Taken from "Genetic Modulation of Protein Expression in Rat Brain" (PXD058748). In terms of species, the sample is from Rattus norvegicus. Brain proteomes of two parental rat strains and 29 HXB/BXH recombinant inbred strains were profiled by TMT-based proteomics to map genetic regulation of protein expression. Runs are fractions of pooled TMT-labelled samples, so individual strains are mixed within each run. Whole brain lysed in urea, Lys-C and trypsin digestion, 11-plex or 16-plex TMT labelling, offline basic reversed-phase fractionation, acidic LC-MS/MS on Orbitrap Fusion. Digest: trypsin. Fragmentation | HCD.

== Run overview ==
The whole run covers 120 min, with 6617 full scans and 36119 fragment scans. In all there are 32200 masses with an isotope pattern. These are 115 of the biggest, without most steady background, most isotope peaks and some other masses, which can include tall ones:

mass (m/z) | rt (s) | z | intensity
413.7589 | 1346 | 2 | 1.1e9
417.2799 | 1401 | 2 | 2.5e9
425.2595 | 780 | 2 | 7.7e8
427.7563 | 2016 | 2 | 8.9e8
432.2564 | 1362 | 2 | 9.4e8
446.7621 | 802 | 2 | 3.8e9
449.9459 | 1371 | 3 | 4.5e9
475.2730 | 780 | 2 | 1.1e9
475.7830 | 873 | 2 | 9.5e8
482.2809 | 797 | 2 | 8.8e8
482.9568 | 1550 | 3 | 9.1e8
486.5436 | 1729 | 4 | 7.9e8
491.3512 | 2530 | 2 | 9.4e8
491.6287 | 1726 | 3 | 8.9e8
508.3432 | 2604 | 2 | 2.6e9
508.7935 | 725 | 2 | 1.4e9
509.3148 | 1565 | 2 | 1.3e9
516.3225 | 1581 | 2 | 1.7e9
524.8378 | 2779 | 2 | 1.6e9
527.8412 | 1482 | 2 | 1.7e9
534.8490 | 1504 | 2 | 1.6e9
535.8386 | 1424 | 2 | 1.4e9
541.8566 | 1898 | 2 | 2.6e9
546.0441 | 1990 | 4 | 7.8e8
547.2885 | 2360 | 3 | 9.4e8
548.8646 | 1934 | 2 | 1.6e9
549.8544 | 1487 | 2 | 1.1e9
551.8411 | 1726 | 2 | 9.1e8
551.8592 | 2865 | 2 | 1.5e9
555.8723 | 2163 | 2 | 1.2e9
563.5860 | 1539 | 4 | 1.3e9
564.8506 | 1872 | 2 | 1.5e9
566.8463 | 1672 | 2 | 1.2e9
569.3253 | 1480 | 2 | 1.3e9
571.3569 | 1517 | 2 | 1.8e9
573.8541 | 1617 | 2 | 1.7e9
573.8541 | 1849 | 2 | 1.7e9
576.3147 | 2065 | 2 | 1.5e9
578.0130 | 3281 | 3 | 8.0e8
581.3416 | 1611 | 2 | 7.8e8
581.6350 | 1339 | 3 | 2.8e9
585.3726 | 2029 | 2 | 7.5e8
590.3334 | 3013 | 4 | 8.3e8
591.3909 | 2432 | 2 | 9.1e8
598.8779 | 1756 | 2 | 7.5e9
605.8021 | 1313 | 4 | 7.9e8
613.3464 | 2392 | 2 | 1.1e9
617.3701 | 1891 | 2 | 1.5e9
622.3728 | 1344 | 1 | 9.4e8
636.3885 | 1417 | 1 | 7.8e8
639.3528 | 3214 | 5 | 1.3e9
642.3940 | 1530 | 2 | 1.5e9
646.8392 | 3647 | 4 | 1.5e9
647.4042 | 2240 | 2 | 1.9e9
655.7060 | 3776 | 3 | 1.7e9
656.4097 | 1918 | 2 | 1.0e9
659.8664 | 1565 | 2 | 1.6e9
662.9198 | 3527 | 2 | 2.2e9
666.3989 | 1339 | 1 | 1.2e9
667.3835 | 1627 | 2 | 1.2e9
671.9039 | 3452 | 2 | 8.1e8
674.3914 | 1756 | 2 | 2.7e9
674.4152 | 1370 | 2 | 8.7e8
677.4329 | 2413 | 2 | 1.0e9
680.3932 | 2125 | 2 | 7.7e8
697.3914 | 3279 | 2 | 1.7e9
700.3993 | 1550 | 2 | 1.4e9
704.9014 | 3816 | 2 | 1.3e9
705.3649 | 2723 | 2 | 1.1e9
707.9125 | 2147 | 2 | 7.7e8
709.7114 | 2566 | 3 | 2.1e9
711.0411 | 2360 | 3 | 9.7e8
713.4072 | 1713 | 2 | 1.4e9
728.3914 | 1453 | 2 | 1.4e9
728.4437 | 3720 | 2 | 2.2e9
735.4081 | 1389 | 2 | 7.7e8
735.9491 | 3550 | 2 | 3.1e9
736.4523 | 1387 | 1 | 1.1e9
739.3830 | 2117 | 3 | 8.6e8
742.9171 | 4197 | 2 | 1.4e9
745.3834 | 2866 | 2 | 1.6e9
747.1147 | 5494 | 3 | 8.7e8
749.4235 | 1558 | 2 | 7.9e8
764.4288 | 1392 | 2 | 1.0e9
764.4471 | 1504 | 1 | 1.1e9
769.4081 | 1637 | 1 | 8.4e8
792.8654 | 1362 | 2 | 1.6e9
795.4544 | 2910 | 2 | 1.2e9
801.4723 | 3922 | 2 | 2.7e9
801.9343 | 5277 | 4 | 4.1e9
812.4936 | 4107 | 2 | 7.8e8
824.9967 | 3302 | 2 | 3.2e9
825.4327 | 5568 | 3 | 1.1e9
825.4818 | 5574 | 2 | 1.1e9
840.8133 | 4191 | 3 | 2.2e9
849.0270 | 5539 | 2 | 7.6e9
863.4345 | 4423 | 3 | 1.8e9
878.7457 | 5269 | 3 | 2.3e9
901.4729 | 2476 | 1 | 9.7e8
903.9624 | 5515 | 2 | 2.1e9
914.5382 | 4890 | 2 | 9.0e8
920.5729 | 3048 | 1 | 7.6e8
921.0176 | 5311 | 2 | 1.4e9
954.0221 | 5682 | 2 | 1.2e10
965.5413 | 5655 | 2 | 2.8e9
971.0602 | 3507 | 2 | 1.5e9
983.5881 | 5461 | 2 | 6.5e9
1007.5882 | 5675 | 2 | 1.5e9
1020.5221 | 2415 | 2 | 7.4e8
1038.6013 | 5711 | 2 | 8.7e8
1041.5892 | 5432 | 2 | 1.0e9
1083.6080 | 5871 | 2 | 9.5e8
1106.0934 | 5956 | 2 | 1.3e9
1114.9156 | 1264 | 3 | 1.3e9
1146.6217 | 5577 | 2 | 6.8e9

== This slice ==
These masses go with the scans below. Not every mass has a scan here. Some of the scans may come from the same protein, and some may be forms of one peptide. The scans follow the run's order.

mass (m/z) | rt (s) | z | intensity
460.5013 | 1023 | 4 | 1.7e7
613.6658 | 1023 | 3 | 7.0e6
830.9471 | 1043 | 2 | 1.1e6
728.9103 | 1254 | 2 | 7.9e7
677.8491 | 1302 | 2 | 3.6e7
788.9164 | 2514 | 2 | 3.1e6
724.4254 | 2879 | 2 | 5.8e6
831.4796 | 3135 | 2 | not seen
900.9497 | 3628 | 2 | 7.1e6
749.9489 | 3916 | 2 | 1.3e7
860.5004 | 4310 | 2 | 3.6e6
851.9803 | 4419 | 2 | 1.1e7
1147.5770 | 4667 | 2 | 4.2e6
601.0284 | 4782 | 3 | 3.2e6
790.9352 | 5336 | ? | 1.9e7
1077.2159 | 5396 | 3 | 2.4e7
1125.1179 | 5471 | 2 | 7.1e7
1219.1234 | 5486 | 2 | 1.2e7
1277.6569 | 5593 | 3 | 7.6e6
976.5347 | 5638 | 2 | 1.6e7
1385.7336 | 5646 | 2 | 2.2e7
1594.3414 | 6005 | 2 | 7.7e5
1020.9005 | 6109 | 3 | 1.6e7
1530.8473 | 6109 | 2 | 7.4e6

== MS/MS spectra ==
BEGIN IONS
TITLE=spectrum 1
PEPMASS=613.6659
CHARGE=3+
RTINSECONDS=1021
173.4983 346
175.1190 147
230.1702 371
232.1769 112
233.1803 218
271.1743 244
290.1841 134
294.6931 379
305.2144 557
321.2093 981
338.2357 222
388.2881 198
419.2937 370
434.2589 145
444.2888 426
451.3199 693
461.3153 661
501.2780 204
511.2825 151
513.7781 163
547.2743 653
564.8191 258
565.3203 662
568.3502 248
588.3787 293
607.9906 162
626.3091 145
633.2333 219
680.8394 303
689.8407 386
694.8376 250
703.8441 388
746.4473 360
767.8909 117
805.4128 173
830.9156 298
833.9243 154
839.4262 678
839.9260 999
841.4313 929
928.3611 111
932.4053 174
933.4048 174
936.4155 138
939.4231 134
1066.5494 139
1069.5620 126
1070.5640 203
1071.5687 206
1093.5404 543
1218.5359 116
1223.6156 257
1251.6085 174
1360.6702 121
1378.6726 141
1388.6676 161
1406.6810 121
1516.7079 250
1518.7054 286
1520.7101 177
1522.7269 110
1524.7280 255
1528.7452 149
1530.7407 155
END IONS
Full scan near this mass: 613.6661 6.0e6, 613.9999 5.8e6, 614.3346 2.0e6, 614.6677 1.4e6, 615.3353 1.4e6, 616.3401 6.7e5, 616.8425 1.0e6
Peptide call: (+304.21)-RPPYC(+57.02)DGTHK(+304.21)
ID confidence: 0.90
Peak labels: {"y1": 451.3199, "y2": 588.3787, "y2^2+": 294.6931, "y4": 746.4473, "y9": 1378.6726, "y9^2+": 689.8407, "b1": 461.3153, "b6": 1093.5404, "b6^2+": 547.2743, "b8": 1251.6085, "b8^2+": 626.3091, "b9": 1388.6676, "b9^2+": 694.8376, "y9-18": 1360.6702, "y9-18^2+": 680.8394, "b2-17^2+": 271.1743, "a8": 1223.6156, "parent-17^3+": 607.9906, "PPYC(+57.02)D internal": 633.2333, "cleaved tag": 305.2144}

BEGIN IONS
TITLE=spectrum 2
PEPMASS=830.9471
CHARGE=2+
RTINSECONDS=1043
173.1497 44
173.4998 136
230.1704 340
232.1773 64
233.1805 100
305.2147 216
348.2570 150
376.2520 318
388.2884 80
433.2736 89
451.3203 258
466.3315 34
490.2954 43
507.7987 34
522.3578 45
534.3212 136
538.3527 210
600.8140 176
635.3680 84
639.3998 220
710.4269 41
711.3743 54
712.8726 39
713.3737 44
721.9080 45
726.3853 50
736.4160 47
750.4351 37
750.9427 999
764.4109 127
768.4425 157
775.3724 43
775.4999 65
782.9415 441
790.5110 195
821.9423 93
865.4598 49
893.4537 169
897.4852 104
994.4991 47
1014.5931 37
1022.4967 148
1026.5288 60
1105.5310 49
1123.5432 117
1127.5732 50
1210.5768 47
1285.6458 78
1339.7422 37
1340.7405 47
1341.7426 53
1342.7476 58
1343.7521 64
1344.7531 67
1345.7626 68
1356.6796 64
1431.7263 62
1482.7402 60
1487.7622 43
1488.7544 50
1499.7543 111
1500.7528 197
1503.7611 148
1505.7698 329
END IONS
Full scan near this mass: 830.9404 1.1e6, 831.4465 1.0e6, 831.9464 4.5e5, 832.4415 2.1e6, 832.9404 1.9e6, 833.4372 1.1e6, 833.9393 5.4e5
Peptide call: (+304.21)-AGTTEEETSK(+304.21)
ID confidence: 0.99
Peak labels: {"y1": 451.3203, "y2": 538.3527, "y3": 639.3998, "y4": 768.4425, "y5": 897.4852, "y6": 1026.5288, "y7": 1127.5732, "y9": 1285.6458, "b1": 376.2520, "b2": 433.2736, "b3": 534.3212, "b4": 635.3680, "b5": 764.4109, "b6": 893.4537, "b7": 1022.4967, "b8": 1123.5432, "b9": 1210.5768, "y4-18": 750.4351, "b8-18": 1105.5310, "a1": 348.2570, "a5": 736.4160, "a6": 865.4598, "a7": 994.4991, "parent-18^2+": 821.9423, "cleaved tag": 305.2147}

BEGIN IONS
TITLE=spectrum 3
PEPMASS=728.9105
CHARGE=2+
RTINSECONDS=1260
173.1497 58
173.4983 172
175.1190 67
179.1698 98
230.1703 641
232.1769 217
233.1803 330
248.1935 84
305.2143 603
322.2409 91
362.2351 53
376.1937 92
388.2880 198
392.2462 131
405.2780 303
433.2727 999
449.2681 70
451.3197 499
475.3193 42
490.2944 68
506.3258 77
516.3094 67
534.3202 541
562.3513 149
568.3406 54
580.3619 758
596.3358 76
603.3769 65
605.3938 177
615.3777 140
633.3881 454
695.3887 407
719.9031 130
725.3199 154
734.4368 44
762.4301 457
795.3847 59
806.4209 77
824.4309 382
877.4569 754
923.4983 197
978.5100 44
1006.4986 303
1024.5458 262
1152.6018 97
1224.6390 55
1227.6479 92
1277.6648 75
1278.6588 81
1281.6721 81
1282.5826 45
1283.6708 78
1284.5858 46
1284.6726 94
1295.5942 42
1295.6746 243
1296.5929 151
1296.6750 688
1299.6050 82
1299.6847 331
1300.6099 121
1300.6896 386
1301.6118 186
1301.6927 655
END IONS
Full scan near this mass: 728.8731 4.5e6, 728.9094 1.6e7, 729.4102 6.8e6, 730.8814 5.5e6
Peptide call: (+304.21)-QTVEDEK(+304.21)
ID confidence: 0.99
Peak labels: {"y1": 451.3197, "y2": 580.3619, "y3": 695.3887, "y4": 824.4309, "y5": 923.4983, "y6": 1024.5458, "b1": 433.2727, "b2": 534.3202, "b3": 633.3881, "b4": 762.4301, "b5": 877.4569, "b6": 1006.4986, "y2-18": 562.3513, "y4-18": 806.4209, "b2-18": 516.3094, "b3-18": 615.3777, "a1": 405.2780, "a2": 506.3258, "a3": 605.3938, "a4": 734.4368, "a6": 978.5100, "parent-18^2+": 719.9031, "cleaved tag": 305.2143}

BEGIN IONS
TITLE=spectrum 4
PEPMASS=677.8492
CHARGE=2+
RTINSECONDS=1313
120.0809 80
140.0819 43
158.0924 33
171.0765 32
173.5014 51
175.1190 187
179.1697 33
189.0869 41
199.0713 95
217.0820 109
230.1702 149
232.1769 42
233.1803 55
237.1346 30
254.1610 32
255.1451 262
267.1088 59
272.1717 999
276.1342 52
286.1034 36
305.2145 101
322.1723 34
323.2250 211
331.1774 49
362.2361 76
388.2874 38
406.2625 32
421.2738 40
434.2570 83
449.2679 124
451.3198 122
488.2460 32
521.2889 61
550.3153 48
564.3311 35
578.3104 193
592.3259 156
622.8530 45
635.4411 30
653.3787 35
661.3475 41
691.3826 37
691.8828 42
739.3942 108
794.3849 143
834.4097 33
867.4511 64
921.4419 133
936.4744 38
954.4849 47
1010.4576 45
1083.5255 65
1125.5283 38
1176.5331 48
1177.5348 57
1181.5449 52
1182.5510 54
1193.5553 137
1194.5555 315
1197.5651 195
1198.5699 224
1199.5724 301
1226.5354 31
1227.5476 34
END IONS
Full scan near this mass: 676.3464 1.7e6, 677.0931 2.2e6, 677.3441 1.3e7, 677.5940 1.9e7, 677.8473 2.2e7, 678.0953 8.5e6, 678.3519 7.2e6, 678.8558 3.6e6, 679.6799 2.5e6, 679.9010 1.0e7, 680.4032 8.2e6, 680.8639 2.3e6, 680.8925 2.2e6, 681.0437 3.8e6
Peptide call: (+304.21)-ESAFQSEPR
ID confidence: 0.99
Peak labels: {"y1": 175.1190, "y2": 272.1717, "y4": 488.2460, "y7": 834.4097, "y8": 921.4419, "b1": 434.2570, "b2": 521.2889, "b3": 592.3259, "b4": 739.3942, "b5": 867.4511, "b6": 954.4849, "b7": 1083.5255, "y1-17": 158.0924, "y2-18": 254.1610, "y2-17": 255.1451, "b6-18": 936.4744, "a1": 406.2625, "a3": 564.3311, "Imm-F": 120.0809, "cleaved tag": 305.2145}

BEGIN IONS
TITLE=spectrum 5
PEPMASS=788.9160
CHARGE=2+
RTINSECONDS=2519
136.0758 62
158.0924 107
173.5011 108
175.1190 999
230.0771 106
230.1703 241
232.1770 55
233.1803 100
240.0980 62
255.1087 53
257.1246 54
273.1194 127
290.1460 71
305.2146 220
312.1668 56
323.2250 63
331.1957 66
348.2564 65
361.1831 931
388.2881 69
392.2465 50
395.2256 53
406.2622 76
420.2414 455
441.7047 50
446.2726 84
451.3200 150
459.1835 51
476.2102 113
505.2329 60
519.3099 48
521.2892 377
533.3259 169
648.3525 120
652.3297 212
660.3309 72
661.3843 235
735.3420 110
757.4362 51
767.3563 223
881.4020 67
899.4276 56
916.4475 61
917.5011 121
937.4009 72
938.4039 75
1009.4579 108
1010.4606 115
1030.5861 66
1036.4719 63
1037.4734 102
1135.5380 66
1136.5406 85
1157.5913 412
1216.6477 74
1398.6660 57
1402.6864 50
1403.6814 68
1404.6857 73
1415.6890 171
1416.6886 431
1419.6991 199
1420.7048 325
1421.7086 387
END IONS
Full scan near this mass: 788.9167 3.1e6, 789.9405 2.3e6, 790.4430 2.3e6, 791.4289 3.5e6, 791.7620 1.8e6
Peptide call: (+304.21)-DLQQQLADADR
ID confidence: 0.99
Peak labels: {"y1": 175.1190, "y2": 290.1460, "y3": 361.1831, "y4": 476.2102, "y6": 660.3309, "y8": 916.4475, "y10": 1157.5913, "b1": 420.2414, "b2": 533.3259, "b3": 661.3843, "b5": 917.5011, "b6": 1030.5861, "b8": 1216.6477, "y1-17": 158.0924, "y2-17": 273.1194, "y4-17": 459.1835, "y8-17": 899.4276, "a1": 392.2465, "QQ internal": 257.1246, "cleaved tag": 305.2146}

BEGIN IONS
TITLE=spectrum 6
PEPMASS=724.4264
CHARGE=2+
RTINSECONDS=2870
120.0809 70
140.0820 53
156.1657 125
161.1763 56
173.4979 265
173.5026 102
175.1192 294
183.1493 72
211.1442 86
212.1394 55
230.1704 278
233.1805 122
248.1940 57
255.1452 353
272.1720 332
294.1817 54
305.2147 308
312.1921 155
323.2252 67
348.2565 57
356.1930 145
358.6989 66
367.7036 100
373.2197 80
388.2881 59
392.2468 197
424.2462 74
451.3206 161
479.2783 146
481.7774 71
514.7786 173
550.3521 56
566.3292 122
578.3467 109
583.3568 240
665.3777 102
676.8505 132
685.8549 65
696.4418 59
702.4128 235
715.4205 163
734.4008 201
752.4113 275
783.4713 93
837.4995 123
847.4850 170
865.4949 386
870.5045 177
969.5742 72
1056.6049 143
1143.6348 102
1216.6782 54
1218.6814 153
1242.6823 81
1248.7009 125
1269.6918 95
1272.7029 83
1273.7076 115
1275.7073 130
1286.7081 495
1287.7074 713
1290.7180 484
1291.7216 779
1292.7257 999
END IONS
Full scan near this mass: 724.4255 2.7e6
Peptide call: (+304.21)-SSVSSLPLTPR
ID confidence: 0.99
Peak labels: {"y1": 175.1192, "y2": 272.1720, "y3": 373.2197, "y5": 583.3568, "y6": 696.4418, "y7": 783.4713, "y8": 870.5045, "y9": 969.5742, "y10": 1056.6049, "b1": 392.2468, "b2": 479.2783, "b3": 578.3467, "b4": 665.3777, "b5": 752.4113, "b6": 865.4949, "y2-17": 255.1452, "y3-17": 356.1930, "y5-17": 566.3292, "b5-18": 734.4008, "b6-18": 847.4850, "a3": 550.3521, "a6": 837.4995, "parent-18^2+": 715.4205, "PLT-18 internal": 294.1817, "PLT internal": 312.1921, "cleaved tag": 305.2147}

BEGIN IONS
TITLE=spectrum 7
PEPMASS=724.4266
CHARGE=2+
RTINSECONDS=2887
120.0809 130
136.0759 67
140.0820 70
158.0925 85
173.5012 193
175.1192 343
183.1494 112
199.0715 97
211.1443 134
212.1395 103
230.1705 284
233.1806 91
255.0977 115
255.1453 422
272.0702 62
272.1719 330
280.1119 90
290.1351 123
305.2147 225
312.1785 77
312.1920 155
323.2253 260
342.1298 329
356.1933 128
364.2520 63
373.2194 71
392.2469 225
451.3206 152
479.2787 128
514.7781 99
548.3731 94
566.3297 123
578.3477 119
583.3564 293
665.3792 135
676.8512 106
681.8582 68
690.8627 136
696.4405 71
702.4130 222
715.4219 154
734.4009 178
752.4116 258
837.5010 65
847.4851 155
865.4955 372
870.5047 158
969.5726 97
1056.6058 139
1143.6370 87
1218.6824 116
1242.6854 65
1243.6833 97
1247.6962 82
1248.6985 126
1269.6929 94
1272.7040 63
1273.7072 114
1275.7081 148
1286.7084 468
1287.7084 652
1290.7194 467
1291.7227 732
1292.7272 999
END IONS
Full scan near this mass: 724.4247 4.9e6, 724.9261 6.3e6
The same precursor as scan 6 and at about the same time. Recurring here: that scan's y1, y2, y3, y5, y6, y8, y9 and y10.
Peptide call: (+304.21)-SSVSSLPLTPR
ID confidence: 0.99
Peak labels: {"y1": 175.1192, "y2": 272.1719, "y3": 373.2194, "y5": 583.3564, "y6": 696.4405, "y8": 870.5047, "y9": 969.5726, "y10": 1056.6058, "b1": 392.2469, "b2": 479.2787, "b3": 578.3477, "b4": 665.3792, "b5": 752.4116, "b6": 865.4955, "y1-17": 158.0925, "y2-17": 255.1453, "y3-17": 356.1933, "y5-17": 566.3297, "b5-18": 734.4009, "b6-18": 847.4851, "a1": 364.2520, "a6": 837.5010, "parent-18^2+": 715.4219, "PLT internal": 312.1920, "cleaved tag": 305.2147}

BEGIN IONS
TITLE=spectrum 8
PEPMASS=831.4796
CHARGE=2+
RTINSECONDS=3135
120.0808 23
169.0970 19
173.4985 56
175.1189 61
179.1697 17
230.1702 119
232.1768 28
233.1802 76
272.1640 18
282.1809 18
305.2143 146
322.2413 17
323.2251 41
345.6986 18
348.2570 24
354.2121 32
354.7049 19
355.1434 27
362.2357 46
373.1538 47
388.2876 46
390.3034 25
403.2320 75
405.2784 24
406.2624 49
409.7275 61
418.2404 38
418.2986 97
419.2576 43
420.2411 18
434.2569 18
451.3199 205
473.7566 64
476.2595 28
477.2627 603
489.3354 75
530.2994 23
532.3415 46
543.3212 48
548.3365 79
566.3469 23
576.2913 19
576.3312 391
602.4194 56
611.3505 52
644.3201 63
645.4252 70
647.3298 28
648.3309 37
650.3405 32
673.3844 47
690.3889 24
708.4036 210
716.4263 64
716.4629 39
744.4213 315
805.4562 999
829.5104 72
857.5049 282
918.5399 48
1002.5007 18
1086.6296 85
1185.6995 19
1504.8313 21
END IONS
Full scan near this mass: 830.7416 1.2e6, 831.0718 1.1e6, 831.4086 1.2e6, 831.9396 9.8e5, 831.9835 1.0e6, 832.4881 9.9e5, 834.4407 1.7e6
Peptide call: (+304.21)-GDVPALPPC(+57.02)K(+304.21)
ID confidence: 0.99
Peak labels: {"y1": 451.3199, "y2": 611.3505, "y3": 708.4036, "y4": 805.4562, "y5": 918.5399, "y7": 1086.6296, "y8": 1185.6995, "b1": 362.2357, "b2": 477.2627, "b3": 576.3312, "b4": 673.3844, "b5": 744.4213, "b6": 857.5049, "y3-18": 690.3889, "a3": 548.3365, "a5": 716.4263, "a6": 829.5104, "PA internal": 169.0970, "PAL internal": 282.1809, "PPC(+57.02) internal": 355.1434, "cleaved tag": 305.2143}

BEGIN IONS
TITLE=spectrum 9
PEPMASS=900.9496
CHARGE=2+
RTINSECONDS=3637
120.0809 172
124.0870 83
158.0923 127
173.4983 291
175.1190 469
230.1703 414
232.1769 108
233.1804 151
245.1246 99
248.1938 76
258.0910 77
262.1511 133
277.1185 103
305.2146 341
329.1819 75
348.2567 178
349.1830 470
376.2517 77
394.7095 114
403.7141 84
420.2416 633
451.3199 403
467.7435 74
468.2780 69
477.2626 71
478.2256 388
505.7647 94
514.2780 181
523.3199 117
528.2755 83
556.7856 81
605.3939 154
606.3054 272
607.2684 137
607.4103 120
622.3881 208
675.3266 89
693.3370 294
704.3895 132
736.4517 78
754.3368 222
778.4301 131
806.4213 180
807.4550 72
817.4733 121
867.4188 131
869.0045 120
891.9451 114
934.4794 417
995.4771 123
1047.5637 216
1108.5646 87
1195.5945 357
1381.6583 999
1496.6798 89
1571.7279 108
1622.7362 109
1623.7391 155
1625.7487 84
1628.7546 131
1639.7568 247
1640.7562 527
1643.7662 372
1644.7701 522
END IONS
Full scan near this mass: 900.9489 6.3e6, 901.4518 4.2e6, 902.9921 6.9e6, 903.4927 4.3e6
Peptide call: (+304.21)-DGESLQLFEESSR
ID confidence: 0.99
Peak labels: {"y1": 175.1190, "y2": 262.1511, "y3": 349.1830, "y4": 478.2256, "y5": 607.2684, "y6": 754.3368, "y7": 867.4188, "y8": 995.4771, "y9": 1108.5646, "y10": 1195.5945, "y12": 1381.6583, "b1": 420.2416, "b2": 477.2626, "b3": 606.3054, "b4": 693.3370, "b5": 806.4213, "b6": 934.4794, "b7": 1047.5637, "y1-17": 158.0923, "y2-17": 245.1246, "b4-18": 675.3266, "a5": 778.4301, "parent-18^2+": 891.9451, "FE internal": 277.1185, "SLQ internal": 329.1819, "Imm-F": 120.0809, "cleaved tag": 305.2146}

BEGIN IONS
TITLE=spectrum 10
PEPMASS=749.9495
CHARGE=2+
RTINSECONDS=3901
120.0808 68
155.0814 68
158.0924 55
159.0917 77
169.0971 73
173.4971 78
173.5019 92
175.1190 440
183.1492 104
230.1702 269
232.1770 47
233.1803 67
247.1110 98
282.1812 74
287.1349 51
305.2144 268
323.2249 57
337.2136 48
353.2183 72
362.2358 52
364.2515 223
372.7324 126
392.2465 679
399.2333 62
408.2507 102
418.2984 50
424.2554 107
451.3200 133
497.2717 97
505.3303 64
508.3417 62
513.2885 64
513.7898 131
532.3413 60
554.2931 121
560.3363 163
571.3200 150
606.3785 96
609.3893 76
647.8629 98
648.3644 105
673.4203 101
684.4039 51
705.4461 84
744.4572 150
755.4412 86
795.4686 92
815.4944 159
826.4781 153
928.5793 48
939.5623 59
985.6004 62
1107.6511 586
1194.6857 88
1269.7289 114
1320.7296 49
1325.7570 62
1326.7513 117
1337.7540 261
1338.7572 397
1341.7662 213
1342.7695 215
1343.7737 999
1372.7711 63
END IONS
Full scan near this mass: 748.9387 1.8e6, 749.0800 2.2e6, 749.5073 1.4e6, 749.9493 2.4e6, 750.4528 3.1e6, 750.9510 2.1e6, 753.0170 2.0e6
Peptide call: (+304.21)-SPAIAALGPIER
ID confidence: 0.99
Peak labels: {"y1": 175.1190, "y5": 571.3200, "y6": 684.4039, "y7": 755.4412, "y8": 826.4781, "y9": 939.5623, "y11": 1107.6511, "b1": 392.2465, "b3": 560.3363, "b4": 673.4203, "b5": 744.4572, "b6": 815.4944, "b7": 928.5793, "b8": 985.6004, "y1-17": 158.0924, "y2-17": 287.1349, "y3-18": 399.2333, "y4-17": 497.2717, "y5-17": 554.2931, "a1": 364.2515, "a3": 532.3413, "PAI internal": 282.1812, "PAIA internal": 353.2183, "PAIAA internal": 424.2554, "cleaved tag": 305.2144}

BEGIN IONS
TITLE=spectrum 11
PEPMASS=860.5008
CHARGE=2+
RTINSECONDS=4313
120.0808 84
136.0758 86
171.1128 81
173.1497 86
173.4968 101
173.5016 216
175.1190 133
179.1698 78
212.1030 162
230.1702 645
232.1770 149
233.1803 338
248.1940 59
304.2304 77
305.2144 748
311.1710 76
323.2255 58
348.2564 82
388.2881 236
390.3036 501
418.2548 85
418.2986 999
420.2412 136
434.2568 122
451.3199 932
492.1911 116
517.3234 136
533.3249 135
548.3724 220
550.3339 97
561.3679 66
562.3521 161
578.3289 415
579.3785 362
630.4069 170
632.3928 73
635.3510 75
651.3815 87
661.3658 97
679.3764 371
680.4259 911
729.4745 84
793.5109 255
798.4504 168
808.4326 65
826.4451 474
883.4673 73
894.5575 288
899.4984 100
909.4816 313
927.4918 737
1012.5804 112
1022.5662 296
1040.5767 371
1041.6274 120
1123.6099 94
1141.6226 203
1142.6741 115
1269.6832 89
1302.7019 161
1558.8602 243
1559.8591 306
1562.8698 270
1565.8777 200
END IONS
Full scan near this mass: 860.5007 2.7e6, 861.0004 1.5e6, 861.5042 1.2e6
Peptide call: (+304.21)-LC(+57.02)TFTITQK(+304.21)
ID confidence: 0.99
Peak labels: {"y1": 451.3199, "y2": 579.3785, "y3": 680.4259, "y4": 793.5109, "y5": 894.5575, "y6": 1041.6274, "y7": 1142.6741, "y8": 1302.7019, "b1": 418.2986, "b2": 578.3289, "b3": 679.3764, "b4": 826.4451, "b5": 927.4918, "b6": 1040.5767, "b7": 1141.6226, "b8": 1269.6832, "y2-18": 561.3679, "y2-17": 562.3521, "b3-18": 661.3658, "b4-18": 808.4326, "b5-18": 909.4816, "b6-18": 1022.5662, "b7-18": 1123.6099, "a1": 390.3036, "a2": 550.3339, "a3": 651.3815, "a4": 798.4504, "a5": 899.4984, "a6": 1012.5804, "Imm-F": 120.0808, "cleaved tag": 305.2144}

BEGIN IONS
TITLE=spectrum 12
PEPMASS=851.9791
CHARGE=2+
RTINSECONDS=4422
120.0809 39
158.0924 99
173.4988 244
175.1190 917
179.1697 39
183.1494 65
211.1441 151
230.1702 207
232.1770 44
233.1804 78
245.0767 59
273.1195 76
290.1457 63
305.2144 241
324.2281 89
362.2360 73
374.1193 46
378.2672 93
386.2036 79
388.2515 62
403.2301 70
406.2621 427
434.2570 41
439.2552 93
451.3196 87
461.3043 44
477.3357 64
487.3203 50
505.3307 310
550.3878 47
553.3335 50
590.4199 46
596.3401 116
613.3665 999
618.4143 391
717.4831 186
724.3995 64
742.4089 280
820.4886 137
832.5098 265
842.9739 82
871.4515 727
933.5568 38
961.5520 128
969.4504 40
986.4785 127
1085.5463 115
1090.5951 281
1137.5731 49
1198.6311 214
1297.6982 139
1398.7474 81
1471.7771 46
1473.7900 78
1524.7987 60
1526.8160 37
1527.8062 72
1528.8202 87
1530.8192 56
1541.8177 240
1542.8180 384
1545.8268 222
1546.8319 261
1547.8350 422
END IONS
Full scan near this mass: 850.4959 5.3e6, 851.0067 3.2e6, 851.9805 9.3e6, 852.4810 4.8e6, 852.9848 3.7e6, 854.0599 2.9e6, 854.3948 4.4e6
Peptide call: (+304.21)-TVLVDEEPLLDR
ID confidence: 0.99
Peak labels: {"y1": 175.1190, "y2": 290.1457, "y3": 403.2301, "y5": 613.3665, "y6": 742.4089, "y7": 871.4515, "y8": 986.4785, "y9": 1085.5463, "y10": 1198.6311, "y11": 1297.6982, "b1": 406.2621, "b2": 505.3307, "b3": 618.4143, "b4": 717.4831, "b5": 832.5098, "b6": 961.5520, "b7": 1090.5951, "y1-17": 158.0924, "y2-17": 273.1195, "y3-17": 386.2036, "y5-17": 596.3401, "y6-18": 724.3995, "y8-17": 969.4504, "b2-18": 487.3203, "a1": 378.2672, "a2": 477.3357, "a3": 590.4199, "a6": 933.5568, "parent-18^2+": 842.9739, "PL-28 internal": 183.1494, "PL internal": 211.1441, "DE internal": 245.0767, "PLL internal": 324.2281, "DEE internal": 374.1193, "PLLD internal": 439.2552, "cleaved tag": 305.2144}

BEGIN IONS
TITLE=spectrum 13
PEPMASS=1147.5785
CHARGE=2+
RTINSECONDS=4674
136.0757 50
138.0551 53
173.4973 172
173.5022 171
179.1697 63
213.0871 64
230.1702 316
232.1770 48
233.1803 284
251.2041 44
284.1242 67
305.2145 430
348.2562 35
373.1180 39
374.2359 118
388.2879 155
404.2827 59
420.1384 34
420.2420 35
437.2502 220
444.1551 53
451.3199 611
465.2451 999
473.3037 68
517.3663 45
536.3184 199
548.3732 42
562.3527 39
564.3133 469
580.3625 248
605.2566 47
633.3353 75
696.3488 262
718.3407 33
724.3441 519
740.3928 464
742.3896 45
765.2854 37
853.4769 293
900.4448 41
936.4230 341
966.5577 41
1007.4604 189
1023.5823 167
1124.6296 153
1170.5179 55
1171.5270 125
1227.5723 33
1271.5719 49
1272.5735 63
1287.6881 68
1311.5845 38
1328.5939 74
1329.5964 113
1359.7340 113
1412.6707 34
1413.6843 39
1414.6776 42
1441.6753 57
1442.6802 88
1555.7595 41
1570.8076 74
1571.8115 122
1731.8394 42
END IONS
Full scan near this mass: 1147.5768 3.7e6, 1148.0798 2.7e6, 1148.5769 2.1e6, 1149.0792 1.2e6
Peptide call: (+304.21)-C(+57.02)VC(+57.02)PDAYTGILC(+57.02)EK(+304.21)
ID confidence: 0.99
Peak labels: {"y1": 451.3199, "y2": 580.3625, "y3": 740.3928, "y4": 853.4769, "y5": 966.5577, "y6": 1023.5823, "y7": 1124.6296, "y8": 1287.6881, "y11": 1570.8076, "b1": 465.2451, "b2": 564.3133, "b3": 724.3441, "b5": 936.4230, "b6": 1007.4604, "b7": 1170.5179, "b8": 1271.5719, "b9": 1328.5939, "b10": 1441.6753, "y2-18": 562.3527, "a1": 437.2502, "a2": 536.3184, "a3": 696.3488, "a10": 1413.6843, "PD internal": 213.0871, "PDA internal": 284.1242, "C(+57.02)PD internal": 373.1180, "C(+57.02)PDA internal": 444.1551, "PDAYTG internal": 605.2566, "Imm-Y": 136.0757, "cleaved tag": 305.2145, "b8 isotope": 1272.5735, "b9 isotope": 1329.5964, "a10 isotope": 1414.6776, "b10 isotope": 1442.6802, "y11 isotope": 1571.8115}

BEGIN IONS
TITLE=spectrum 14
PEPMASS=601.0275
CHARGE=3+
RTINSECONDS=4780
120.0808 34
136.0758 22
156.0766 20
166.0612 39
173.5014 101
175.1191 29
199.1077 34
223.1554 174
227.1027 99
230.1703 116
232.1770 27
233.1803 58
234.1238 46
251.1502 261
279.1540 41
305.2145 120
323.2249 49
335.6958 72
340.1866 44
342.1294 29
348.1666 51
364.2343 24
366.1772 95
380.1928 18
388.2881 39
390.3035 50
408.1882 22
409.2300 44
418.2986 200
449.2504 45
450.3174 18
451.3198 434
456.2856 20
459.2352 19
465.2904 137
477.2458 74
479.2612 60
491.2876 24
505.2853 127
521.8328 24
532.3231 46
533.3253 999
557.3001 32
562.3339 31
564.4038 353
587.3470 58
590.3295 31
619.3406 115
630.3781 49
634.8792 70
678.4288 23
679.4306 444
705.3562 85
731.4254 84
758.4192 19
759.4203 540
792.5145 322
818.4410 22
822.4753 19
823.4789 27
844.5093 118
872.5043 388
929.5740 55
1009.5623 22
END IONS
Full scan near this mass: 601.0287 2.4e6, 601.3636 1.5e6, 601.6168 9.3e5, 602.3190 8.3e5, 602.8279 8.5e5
Peptide call: (+304.21)-LDPELHLDIK(+304.21)
ID confidence: 0.99
Peak labels: {"y1": 451.3198, "y2": 564.4038, "y3": 679.4306, "y4": 792.5145, "y5": 929.5740, "y5^2+": 465.2904, "y6^2+": 521.8328, "y8^2+": 634.8792, "b1": 418.2986, "b2": 533.3253, "b3": 630.3781, "b4": 759.4203, "b5": 872.5043, "b6": 1009.5623, "b6^2+": 505.2853, "b8^2+": 619.3406, "y5-18^2+": 456.2856, "a1": 390.3035, "a4": 731.4254, "a5": 844.5093, "PE-28 internal": 199.1077, "LH-28 internal": 223.1554, "PE internal": 227.1027, "LH internal": 251.1502, "PEL internal": 340.1866, "DPE internal": 342.1294, "LHL internal": 364.2343, "HLD internal": 366.1772, "ELH internal": 380.1928, "PELH internal": 477.2458, "LHLD internal": 479.2612, "PELHL internal": 590.3295, "PELHLD internal": 705.3562, "cleaved tag": 305.2145}

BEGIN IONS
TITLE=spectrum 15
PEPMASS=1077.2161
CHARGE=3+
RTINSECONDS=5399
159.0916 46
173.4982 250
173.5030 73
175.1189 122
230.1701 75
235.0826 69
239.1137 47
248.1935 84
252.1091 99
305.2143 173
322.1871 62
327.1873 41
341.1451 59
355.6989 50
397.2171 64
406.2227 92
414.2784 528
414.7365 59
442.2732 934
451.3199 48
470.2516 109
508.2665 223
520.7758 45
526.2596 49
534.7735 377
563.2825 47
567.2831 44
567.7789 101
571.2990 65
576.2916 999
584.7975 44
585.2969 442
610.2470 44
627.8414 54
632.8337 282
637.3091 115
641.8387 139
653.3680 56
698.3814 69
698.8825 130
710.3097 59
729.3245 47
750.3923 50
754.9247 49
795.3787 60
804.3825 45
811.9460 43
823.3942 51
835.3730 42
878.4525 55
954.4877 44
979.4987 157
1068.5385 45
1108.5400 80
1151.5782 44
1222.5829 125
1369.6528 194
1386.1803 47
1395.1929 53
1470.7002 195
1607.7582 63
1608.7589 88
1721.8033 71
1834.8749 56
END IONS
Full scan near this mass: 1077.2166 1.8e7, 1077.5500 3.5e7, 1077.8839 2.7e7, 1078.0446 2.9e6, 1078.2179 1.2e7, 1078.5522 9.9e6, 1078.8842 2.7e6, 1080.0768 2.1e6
Peptide call: (+304.21)-HPNGTQETILLNHTFNETQIEWFR
ID confidence: 0.99
Peak labels: {"y1": 175.1189, "y2": 322.1871, "y3": 508.2665, "y4": 637.3091, "y5": 750.3923, "y6": 878.4525, "y7": 979.4987, "y8": 1108.5400, "y9": 1222.5829, "y10": 1369.6528, "y11": 1470.7002, "y12": 1607.7582, "y12^2+": 804.3825, "y13": 1721.8033, "y14": 1834.8749, "b1": 442.2732, "b3": 653.3680, "b3^2+": 327.1873, "b4^2+": 355.6989, "b5^2+": 406.2227, "b6^2+": 470.2516, "b7": 1068.5385, "b7^2+": 534.7735, "b8^2+": 585.2969, "b9^2+": 641.8387, "b10^2+": 698.3814, "b11^2+": 754.9247, "b12^2+": 811.9460, "y12-18^2+": 795.3787, "y23-17^2+": 1386.1803, "b5-18^2+": 397.2171, "b7-17^2+": 526.2596, "b8-18": 1151.5782, "b8-18^2+": 576.2916, "b9-18^2+": 632.8337, "a1": 414.2784, "HT internal": 239.1137, "NH internal": 252.1091, "Imm-W": 159.0916, "cleaved tag": 305.2143, "y12 isotope": 1608.7589}

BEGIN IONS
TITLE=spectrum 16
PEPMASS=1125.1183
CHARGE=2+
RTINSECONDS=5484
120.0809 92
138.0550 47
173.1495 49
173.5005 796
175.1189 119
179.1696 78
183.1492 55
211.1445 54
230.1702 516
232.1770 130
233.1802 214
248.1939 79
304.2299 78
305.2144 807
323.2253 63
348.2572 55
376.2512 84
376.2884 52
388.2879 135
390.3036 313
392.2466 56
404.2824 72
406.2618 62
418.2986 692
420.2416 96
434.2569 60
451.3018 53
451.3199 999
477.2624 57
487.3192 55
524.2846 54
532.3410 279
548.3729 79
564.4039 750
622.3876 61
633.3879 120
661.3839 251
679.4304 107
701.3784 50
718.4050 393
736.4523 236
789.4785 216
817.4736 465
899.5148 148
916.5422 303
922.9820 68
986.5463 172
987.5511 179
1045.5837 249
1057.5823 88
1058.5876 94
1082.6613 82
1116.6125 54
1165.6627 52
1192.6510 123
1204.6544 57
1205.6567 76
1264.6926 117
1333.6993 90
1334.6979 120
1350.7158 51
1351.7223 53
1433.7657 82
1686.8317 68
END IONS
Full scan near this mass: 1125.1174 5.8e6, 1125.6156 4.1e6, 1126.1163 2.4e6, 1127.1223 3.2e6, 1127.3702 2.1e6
Peptide call: (+304.21)-LNEGVVEFASYGDLK(+304.21)
ID confidence: 0.99
Peak labels: {"y1": 451.3199, "y2": 564.4039, "y3": 679.4304, "y4": 736.4523, "y5": 899.5148, "y6": 986.5463, "y7": 1057.5823, "y8": 1204.6544, "y9": 1333.6993, "b1": 418.2986, "b2": 532.3410, "b3": 661.3839, "b4": 718.4050, "b5": 817.4736, "b6": 916.5422, "b7": 1045.5837, "b8": 1192.6510, "b10": 1350.7158, "b4-17": 701.3784, "a1": 390.3036, "a3": 633.3879, "a5": 789.4785, "parent-17^2+": 1116.6125, "Imm-F": 120.0809, "cleaved tag": 305.2144, "y6 isotope": 987.5511, "y7 isotope": 1058.5876, "y8 isotope": 1205.6567, "y9 isotope": 1334.6979, "b10 isotope": 1351.7223}

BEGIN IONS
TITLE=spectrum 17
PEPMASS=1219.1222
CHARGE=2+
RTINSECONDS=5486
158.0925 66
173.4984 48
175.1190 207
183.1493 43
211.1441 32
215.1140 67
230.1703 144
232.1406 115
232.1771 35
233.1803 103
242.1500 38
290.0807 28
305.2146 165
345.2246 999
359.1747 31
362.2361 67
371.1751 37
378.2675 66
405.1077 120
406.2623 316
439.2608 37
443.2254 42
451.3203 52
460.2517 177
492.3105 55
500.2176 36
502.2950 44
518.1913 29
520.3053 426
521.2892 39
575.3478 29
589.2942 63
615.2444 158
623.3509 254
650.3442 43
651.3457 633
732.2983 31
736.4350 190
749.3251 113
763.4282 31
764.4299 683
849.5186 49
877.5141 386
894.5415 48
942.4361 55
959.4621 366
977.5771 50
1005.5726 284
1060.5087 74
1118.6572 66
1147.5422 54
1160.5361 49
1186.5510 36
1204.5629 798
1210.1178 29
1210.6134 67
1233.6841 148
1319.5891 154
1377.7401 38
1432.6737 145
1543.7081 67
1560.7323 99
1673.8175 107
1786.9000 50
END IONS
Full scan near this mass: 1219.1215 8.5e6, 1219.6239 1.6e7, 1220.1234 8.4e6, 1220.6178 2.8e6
Peptide call: (+304.21)-TNMLLQLDGSTPIC(+57.02)EDIGR
ID confidence: 0.99
Peak labels: {"y1": 175.1190, "y2": 232.1406, "y3": 345.2246, "y4": 460.2517, "y5": 589.2942, "y6": 749.3251, "y8": 959.4621, "y9": 1060.5087, "y10": 1147.5422, "y11": 1204.5629, "y12": 1319.5891, "y13": 1432.6737, "y14": 1560.7323, "y15": 1673.8175, "y16": 1786.9000, "b1": 406.2623, "b2": 520.3053, "b3": 651.3457, "b4": 764.4299, "b5": 877.5141, "b6": 1005.5726, "b7": 1118.6572, "b8": 1233.6841, "b10": 1377.7401, "y1-17": 158.0925, "y2-17": 215.1140, "y4-17": 443.2254, "y6-17": 732.2983, "y8-17": 942.4361, "y11-18": 1186.5510, "y14-17": 1543.7081, "b2-18": 502.2950, "a1": 378.2675, "a2": 492.3105, "a3": 623.3509, "a4": 736.4350, "a5": 849.5186, "a6": 977.5771, "parent-18^2+": 1210.1178, "parent-17^2+": 1210.6134, "PI-28 internal": 183.1493, "PI internal": 211.1441, "LQ internal": 242.1500, "C(+57.02)E internal": 290.0807, "NML internal": 359.1747, "PIC(+57.02) internal": 371.1751, "C(+57.02)ED internal": 405.1077, "PIC(+57.02)E internal": 500.2176, "IC(+57.02)ED internal": 518.1913, "PIC(+57.02)ED internal": 615.2444, "cleaved tag": 305.2146}

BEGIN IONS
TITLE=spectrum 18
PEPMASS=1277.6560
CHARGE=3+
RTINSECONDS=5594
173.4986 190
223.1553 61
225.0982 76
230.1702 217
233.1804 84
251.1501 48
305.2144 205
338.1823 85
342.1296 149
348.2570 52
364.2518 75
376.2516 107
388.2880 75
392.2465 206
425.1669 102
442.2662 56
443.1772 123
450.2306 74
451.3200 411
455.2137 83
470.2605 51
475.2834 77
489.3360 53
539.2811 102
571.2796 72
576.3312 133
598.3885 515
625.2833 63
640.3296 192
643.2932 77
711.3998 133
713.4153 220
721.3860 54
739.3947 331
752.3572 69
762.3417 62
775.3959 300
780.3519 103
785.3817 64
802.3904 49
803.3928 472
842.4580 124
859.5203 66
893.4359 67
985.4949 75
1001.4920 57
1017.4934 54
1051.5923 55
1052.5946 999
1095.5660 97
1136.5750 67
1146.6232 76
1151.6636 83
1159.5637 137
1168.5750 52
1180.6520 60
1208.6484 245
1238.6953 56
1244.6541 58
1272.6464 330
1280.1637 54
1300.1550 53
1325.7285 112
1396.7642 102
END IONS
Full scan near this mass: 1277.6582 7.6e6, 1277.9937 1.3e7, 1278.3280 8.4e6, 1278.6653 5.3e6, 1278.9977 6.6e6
Peptide call: (+304.21)-SM(+15.99)TYPTTGIPEDTLSHIGNVASSVPLEDFK(+304.21)
ID confidence: 0.99
Peak labels: {"y1": 451.3200, "y2": 598.3885, "y3": 713.4153, "y4": 842.4580, "y6": 1052.5946, "y7": 1151.6636, "y7^2+": 576.3312, "y8": 1238.6953, "y9": 1325.7285, "y10": 1396.7642, "y21^2+": 1280.1637, "b1": 392.2465, "b2": 539.2811, "b3": 640.3296, "b4": 803.3928, "b6": 1001.4920, "b8": 1159.5637, "b9": 1272.6464, "b19^2+": 1168.5750, "b2-64": 475.2834, "b4-64": 739.3947, "b4-18": 785.3817, "b8-64": 1095.5660, "b9-64": 1208.6484, "b16-18^2+": 1017.4934, "a1": 364.2518, "a4": 775.3959, "a9": 1244.6541, "HI-28 internal": 223.1553, "SH internal": 225.0982, "HI internal": 251.1501, "LSH internal": 338.1823, "PED internal": 342.1296, "PEDT internal": 443.1772, "IPED internal": 455.2137, "PTTGI internal": 470.2605, "PEDTLS internal": 643.2932, "cleaved tag": 305.2144}

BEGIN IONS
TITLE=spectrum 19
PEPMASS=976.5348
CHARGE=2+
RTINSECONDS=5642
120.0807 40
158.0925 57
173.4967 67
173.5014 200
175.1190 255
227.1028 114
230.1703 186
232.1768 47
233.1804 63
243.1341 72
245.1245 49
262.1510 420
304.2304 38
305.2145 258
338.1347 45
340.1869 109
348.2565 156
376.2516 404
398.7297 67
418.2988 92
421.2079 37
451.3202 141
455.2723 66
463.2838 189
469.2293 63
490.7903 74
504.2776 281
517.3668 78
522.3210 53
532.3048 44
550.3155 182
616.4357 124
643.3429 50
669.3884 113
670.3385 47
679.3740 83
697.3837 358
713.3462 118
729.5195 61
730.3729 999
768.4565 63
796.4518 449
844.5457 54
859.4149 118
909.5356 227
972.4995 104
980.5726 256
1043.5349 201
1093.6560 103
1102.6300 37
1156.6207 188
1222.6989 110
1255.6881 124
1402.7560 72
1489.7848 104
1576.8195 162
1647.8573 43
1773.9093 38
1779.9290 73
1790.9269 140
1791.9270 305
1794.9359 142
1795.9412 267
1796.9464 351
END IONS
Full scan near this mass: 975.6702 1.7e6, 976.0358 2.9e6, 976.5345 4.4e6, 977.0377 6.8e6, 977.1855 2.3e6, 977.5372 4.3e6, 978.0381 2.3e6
Peptide call: (+304.21)-ASSFVLALEPELESR
ID confidence: 0.99
Peak labels: {"y1": 175.1190, "y2": 262.1510, "y4": 504.2776, "y6": 730.3729, "y7": 859.4149, "y8": 972.4995, "y9": 1043.5349, "y10": 1156.6207, "y11": 1255.6881, "y12": 1402.7560, "y13": 1489.7848, "y14": 1576.8195, "b1": 376.2516, "b2": 463.2838, "b3": 550.3155, "b4": 697.3837, "b5": 796.4518, "b6": 909.5356, "b7": 980.5726, "b8": 1093.6560, "b9": 1222.6989, "y1-17": 158.0925, "y2-17": 245.1245, "y6-17": 713.3462, "y7-18^2+": 421.2079, "b3-18": 532.3048, "b4-18": 679.3740, "a1": 348.2565, "a3": 522.3210, "a4": 669.3884, "a5": 768.4565, "EP internal": 227.1028, "LE internal": 243.1341, "LEP internal": 340.1869, "LEPE internal": 469.2293, "Imm-F": 120.0807, "cleaved tag": 305.2145}

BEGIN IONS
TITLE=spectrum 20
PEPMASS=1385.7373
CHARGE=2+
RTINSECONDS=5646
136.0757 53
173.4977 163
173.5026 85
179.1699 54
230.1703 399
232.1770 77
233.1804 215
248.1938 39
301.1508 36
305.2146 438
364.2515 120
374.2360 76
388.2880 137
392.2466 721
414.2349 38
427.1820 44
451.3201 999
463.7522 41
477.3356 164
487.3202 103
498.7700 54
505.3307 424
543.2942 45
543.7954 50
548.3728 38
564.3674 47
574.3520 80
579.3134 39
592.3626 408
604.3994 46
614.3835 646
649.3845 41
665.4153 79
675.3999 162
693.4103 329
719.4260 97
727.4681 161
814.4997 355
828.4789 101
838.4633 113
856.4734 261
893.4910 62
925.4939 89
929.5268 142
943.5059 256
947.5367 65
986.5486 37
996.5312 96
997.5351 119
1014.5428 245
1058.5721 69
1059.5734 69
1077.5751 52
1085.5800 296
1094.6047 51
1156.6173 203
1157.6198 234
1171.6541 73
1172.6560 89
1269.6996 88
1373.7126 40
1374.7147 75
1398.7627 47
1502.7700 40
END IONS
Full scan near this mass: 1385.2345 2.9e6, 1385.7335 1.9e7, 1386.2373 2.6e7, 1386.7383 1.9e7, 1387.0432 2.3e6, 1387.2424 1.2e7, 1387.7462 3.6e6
Peptide call: (+304.21)-SLSTYSAAALQSDLEDSLYK(+304.21)
ID confidence: 0.99
Peak labels: {"y1": 451.3201, "y2": 614.3835, "y3": 727.4681, "y4": 814.4997, "y5": 929.5268, "y6": 1058.5721, "y7": 1171.6541, "y9": 1373.7126, "b1": 392.2466, "b2": 505.3307, "b3": 592.3626, "b4": 693.4103, "b5": 856.4734, "b6": 943.5059, "b7": 1014.5428, "b8": 1085.5800, "b9": 1156.6173, "b10": 1269.6996, "b2-18": 487.3202, "b3-18": 574.3520, "b4-18": 675.3999, "b5-18": 838.4633, "b6-18": 925.4939, "b7-18": 996.5312, "a1": 364.2515, "a2": 477.3356, "a3": 564.3674, "a4": 665.4153, "a5": 828.4789, "a7": 986.5486, "SAAA internal": 301.1508, "Imm-Y": 136.0757, "cleaved tag": 305.2146, "b7-18 isotope": 997.5351, "y6 isotope": 1059.5734, "b9 isotope": 1157.6198, "y7 isotope": 1172.6560}

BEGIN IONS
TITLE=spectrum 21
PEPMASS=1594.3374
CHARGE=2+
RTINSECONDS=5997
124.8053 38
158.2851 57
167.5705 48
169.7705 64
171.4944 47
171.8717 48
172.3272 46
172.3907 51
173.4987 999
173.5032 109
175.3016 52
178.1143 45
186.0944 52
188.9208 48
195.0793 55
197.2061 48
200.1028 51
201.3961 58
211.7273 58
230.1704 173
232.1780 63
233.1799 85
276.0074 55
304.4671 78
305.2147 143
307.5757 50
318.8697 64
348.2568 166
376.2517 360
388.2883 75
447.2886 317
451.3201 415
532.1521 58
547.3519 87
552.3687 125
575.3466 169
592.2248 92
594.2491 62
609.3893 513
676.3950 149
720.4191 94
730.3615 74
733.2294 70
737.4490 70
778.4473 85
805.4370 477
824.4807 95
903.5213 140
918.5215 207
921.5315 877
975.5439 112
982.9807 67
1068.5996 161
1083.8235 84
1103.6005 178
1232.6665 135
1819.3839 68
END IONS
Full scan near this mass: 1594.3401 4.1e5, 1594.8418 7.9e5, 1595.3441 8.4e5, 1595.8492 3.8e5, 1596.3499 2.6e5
Peptide call: (+304.21)-AAQTELGQQILADFEEAFPSQGTK(+304.21)
ID confidence: 0.99
Peak labels: {"y1": 451.3201, "y2": 552.3687, "y3": 609.3893, "y4": 737.4490, "y5": 824.4807, "y6": 921.5315, "y7": 1068.5996, "b1": 376.2517, "b2": 447.2886, "b3": 575.3466, "b4": 676.3950, "b5": 805.4370, "b6": 918.5215, "b7": 975.5439, "b8": 1103.6005, "y4-17": 720.4191, "y6-18": 903.5213, "a1": 348.2568, "a3": 547.3519, "AQ internal": 200.1028, "cleaved tag": 305.2147}

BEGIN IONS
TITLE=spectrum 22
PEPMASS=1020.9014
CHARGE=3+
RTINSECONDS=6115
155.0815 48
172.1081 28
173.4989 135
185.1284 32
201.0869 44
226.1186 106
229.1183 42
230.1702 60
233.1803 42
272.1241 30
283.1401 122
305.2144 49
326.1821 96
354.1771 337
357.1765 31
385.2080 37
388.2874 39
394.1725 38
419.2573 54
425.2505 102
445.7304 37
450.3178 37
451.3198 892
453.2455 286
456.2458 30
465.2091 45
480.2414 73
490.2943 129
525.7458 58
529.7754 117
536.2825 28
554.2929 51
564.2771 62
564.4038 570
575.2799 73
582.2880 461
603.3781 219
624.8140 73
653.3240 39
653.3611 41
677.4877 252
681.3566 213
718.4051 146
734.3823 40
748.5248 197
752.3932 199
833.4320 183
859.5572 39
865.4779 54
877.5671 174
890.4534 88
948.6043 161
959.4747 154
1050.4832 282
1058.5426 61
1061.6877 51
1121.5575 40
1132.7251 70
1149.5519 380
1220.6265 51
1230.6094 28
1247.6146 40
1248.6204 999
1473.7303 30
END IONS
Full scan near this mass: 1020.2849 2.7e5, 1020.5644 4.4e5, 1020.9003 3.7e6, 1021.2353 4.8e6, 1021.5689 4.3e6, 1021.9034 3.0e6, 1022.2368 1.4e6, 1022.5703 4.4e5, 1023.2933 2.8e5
Peptide call: (+304.21)-NAIDDGC(+57.02)VVPGAGAVEVALAEALIK(+304.21)
ID confidence: 0.99
Peak labels: {"y1": 451.3198, "y2": 564.4038, "y3": 677.4877, "y4": 748.5248, "y5": 877.5671, "y6": 948.6043, "y7": 1061.6877, "y8": 1132.7251, "b1": 419.2573, "b2": 490.2943, "b3": 603.3781, "b4": 718.4051, "b5": 833.4320, "b6": 890.4534, "b7": 1050.4832, "b8": 1149.5519, "b9": 1248.6204, "b12": 1473.7303, "y5-18": 859.5572, "b9-18": 1230.6094, "a8": 1121.5575, "a9": 1220.6265, "PG internal": 155.0815, "AI internal": 185.1284, "AE internal": 201.0869, "PGA internal": 226.1186, "ID internal": 229.1183, "AEA internal": 272.1241, "PGAG internal": 283.1401, "PGAGA internal": 354.1771, "GAVE internal": 357.1765, "ALAE internal": 385.2080, "PGAGAV internal": 453.2455, "cleaved tag": 305.2144}

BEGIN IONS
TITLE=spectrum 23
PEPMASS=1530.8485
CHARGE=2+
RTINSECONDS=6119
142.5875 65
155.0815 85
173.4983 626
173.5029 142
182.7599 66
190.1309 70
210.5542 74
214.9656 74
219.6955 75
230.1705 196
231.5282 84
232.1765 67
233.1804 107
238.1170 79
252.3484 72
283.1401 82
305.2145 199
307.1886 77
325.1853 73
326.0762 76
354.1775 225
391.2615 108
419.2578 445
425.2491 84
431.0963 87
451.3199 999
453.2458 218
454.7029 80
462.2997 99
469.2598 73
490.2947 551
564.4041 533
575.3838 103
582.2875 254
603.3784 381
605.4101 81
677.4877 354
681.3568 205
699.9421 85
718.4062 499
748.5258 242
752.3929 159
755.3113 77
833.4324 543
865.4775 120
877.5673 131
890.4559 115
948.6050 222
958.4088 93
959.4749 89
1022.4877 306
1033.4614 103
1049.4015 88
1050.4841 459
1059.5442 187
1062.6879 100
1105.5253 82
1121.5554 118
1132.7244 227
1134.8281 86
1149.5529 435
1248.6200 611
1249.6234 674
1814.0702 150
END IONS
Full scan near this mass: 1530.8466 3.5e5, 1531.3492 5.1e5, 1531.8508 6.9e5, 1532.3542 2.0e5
Same neutral mass as scan 22, in a different charge state and at about the same time. The peaks in common include scan 22's b9, y1, y2, y3, y4, y5, y6 and y8.
Peptide call: (+304.21)-NAIDDGC(+57.02)VVPGAGAVEVALAEALIK(+304.21)
ID confidence: 0.99
Peak labels: {"y1": 451.3199, "y2": 564.4041, "y3": 677.4877, "y4": 748.5258, "y5": 877.5673, "y6": 948.6050, "y8": 1132.7244, "b1": 419.2578, "b2": 490.2947, "b3": 603.3784, "b4": 718.4062, "b5": 833.4324, "b6": 890.4559, "b7": 1050.4841, "b8": 1149.5529, "b9": 1248.6200, "b7-17": 1033.4614, "a1": 391.2615, "a2": 462.2997, "a3": 575.3838, "a7": 1022.4877, "a8": 1121.5554, "PG internal": 155.0815, "PGAG internal": 283.1401, "VPGA internal": 325.1853, "PGAGA internal": 354.1775, "PGAGAV internal": 453.2458, "cleaved tag": 305.2145, "b9 isotope": 1249.6234}

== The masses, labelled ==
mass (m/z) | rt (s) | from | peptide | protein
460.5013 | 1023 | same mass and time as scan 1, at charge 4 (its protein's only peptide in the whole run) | (+304.21)-RPPYC(+57.02)DGTHK(+304.21) | RCG33529, isoform CRA_c (A6HIL3) (rests on one peptide)
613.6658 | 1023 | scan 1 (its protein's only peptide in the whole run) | (+304.21)-RPPYC(+57.02)DGTHK(+304.21) | RCG33529, isoform CRA_c (A6HIL3) (rests on one peptide)
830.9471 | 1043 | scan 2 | (+304.21)-AGTTEEETSK(+304.21) | Dgkq
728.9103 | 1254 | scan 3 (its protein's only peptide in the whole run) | (+304.21)-QTVEDEK(+304.21) | Hspa2 (rests on one peptide)
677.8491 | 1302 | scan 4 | (+304.21)-ESAFQSEPR | Ubr4
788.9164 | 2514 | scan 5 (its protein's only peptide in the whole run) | (+304.21)-DLQQQLADADR | Uaca (rests on one peptide)
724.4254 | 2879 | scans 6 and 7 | (+304.21)-SSVSSLPLTPR | Srcin1
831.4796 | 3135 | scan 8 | (+304.21)-GDVPALPPC(+57.02)K(+304.21) | Pmpcb
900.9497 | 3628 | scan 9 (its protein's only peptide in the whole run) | (+304.21)-DGESLQLFEESSR | Fars2 (rests on one peptide)
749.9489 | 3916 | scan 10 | (+304.21)-SPAIAALGPIER | Pmpcb
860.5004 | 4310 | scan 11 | (+304.21)-LC(+57.02)TFTITQK(+304.21) | Ubr4
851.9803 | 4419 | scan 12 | (+304.21)-TVLVDEEPLLDR | Dgkq
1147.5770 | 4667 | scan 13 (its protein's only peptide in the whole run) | (+304.21)-C(+57.02)VC(+57.02)PDAYTGILC(+57.02)EK(+304.21) | Ntng1 (rests on one peptide)
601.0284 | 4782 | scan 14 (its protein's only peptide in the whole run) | (+304.21)-LDPELHLDIK(+304.21) | Ilf2 (rests on one peptide)
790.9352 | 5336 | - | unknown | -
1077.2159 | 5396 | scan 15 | (+304.21)-HPNGTQETILLNHTFNETQIEWFR | Aco2
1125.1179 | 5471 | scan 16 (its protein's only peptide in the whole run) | (+304.21)-LNEGVVEFASYGDLK(+304.21) | Srsf5 (rests on one peptide)
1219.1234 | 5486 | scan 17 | (+304.21)-TNMLLQLDGSTPIC(+57.02)EDIGR | Pmpcb
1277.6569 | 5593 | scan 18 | (+304.21)-SM(+15.99)TYPTTGIPEDTLSHIGNVASSVPLEDFK(+304.21) | Ogdhl
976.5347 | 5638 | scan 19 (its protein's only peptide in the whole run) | (+304.21)-ASSFVLALEPELESR | Rpn1 (rests on one peptide)
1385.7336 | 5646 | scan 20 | (+304.21)-SLSTYSAAALQSDLEDSLYK(+304.21) | Srcin1
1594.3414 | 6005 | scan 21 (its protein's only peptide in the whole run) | (+304.21)-AAQTELGQQILADFEEAFPSQGTK(+304.21) | Vps53 (rests on one peptide)
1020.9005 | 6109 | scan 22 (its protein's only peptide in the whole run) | (+304.21)-NAIDDGC(+57.02)VVPGAGAVEVALAEALIK(+304.21) | Cct6a (rests on one peptide)
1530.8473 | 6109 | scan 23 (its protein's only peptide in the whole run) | (+304.21)-NAIDDGC(+57.02)VVPGAGAVEVALAEALIK(+304.21) | Cct6a (rests on one peptide)

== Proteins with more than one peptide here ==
- Scans 2 and 12: 2 peptides of Diacylglycerol kinase theta (Dgkq, D3ZEY4). These scans cover residues 361-370 and 454-465 of its 937 residues.
- Scans 4 and 11: 2 peptides of E3 ubiquitin-protein ligase UBR4 (Ubr4, Q2TL32). These scans cover residues 1662-1670 and 1743-1751 of its 5194 residues.
- Scans 6, 7 and 20: 2 peptides of SRC kinase signaling inhibitor 1 (Srcin1, A0ABK0LBK2). These scans cover residues 502-521 and 1162-1172 of its 1476 residues.
- Scans 8, 10 and 17: 3 peptides of Mitochondrial-processing peptidase subunit beta (Pmpcb, Q03346). These scans cover residues 269-278, 406-424 and 462-473 of its 489 residues.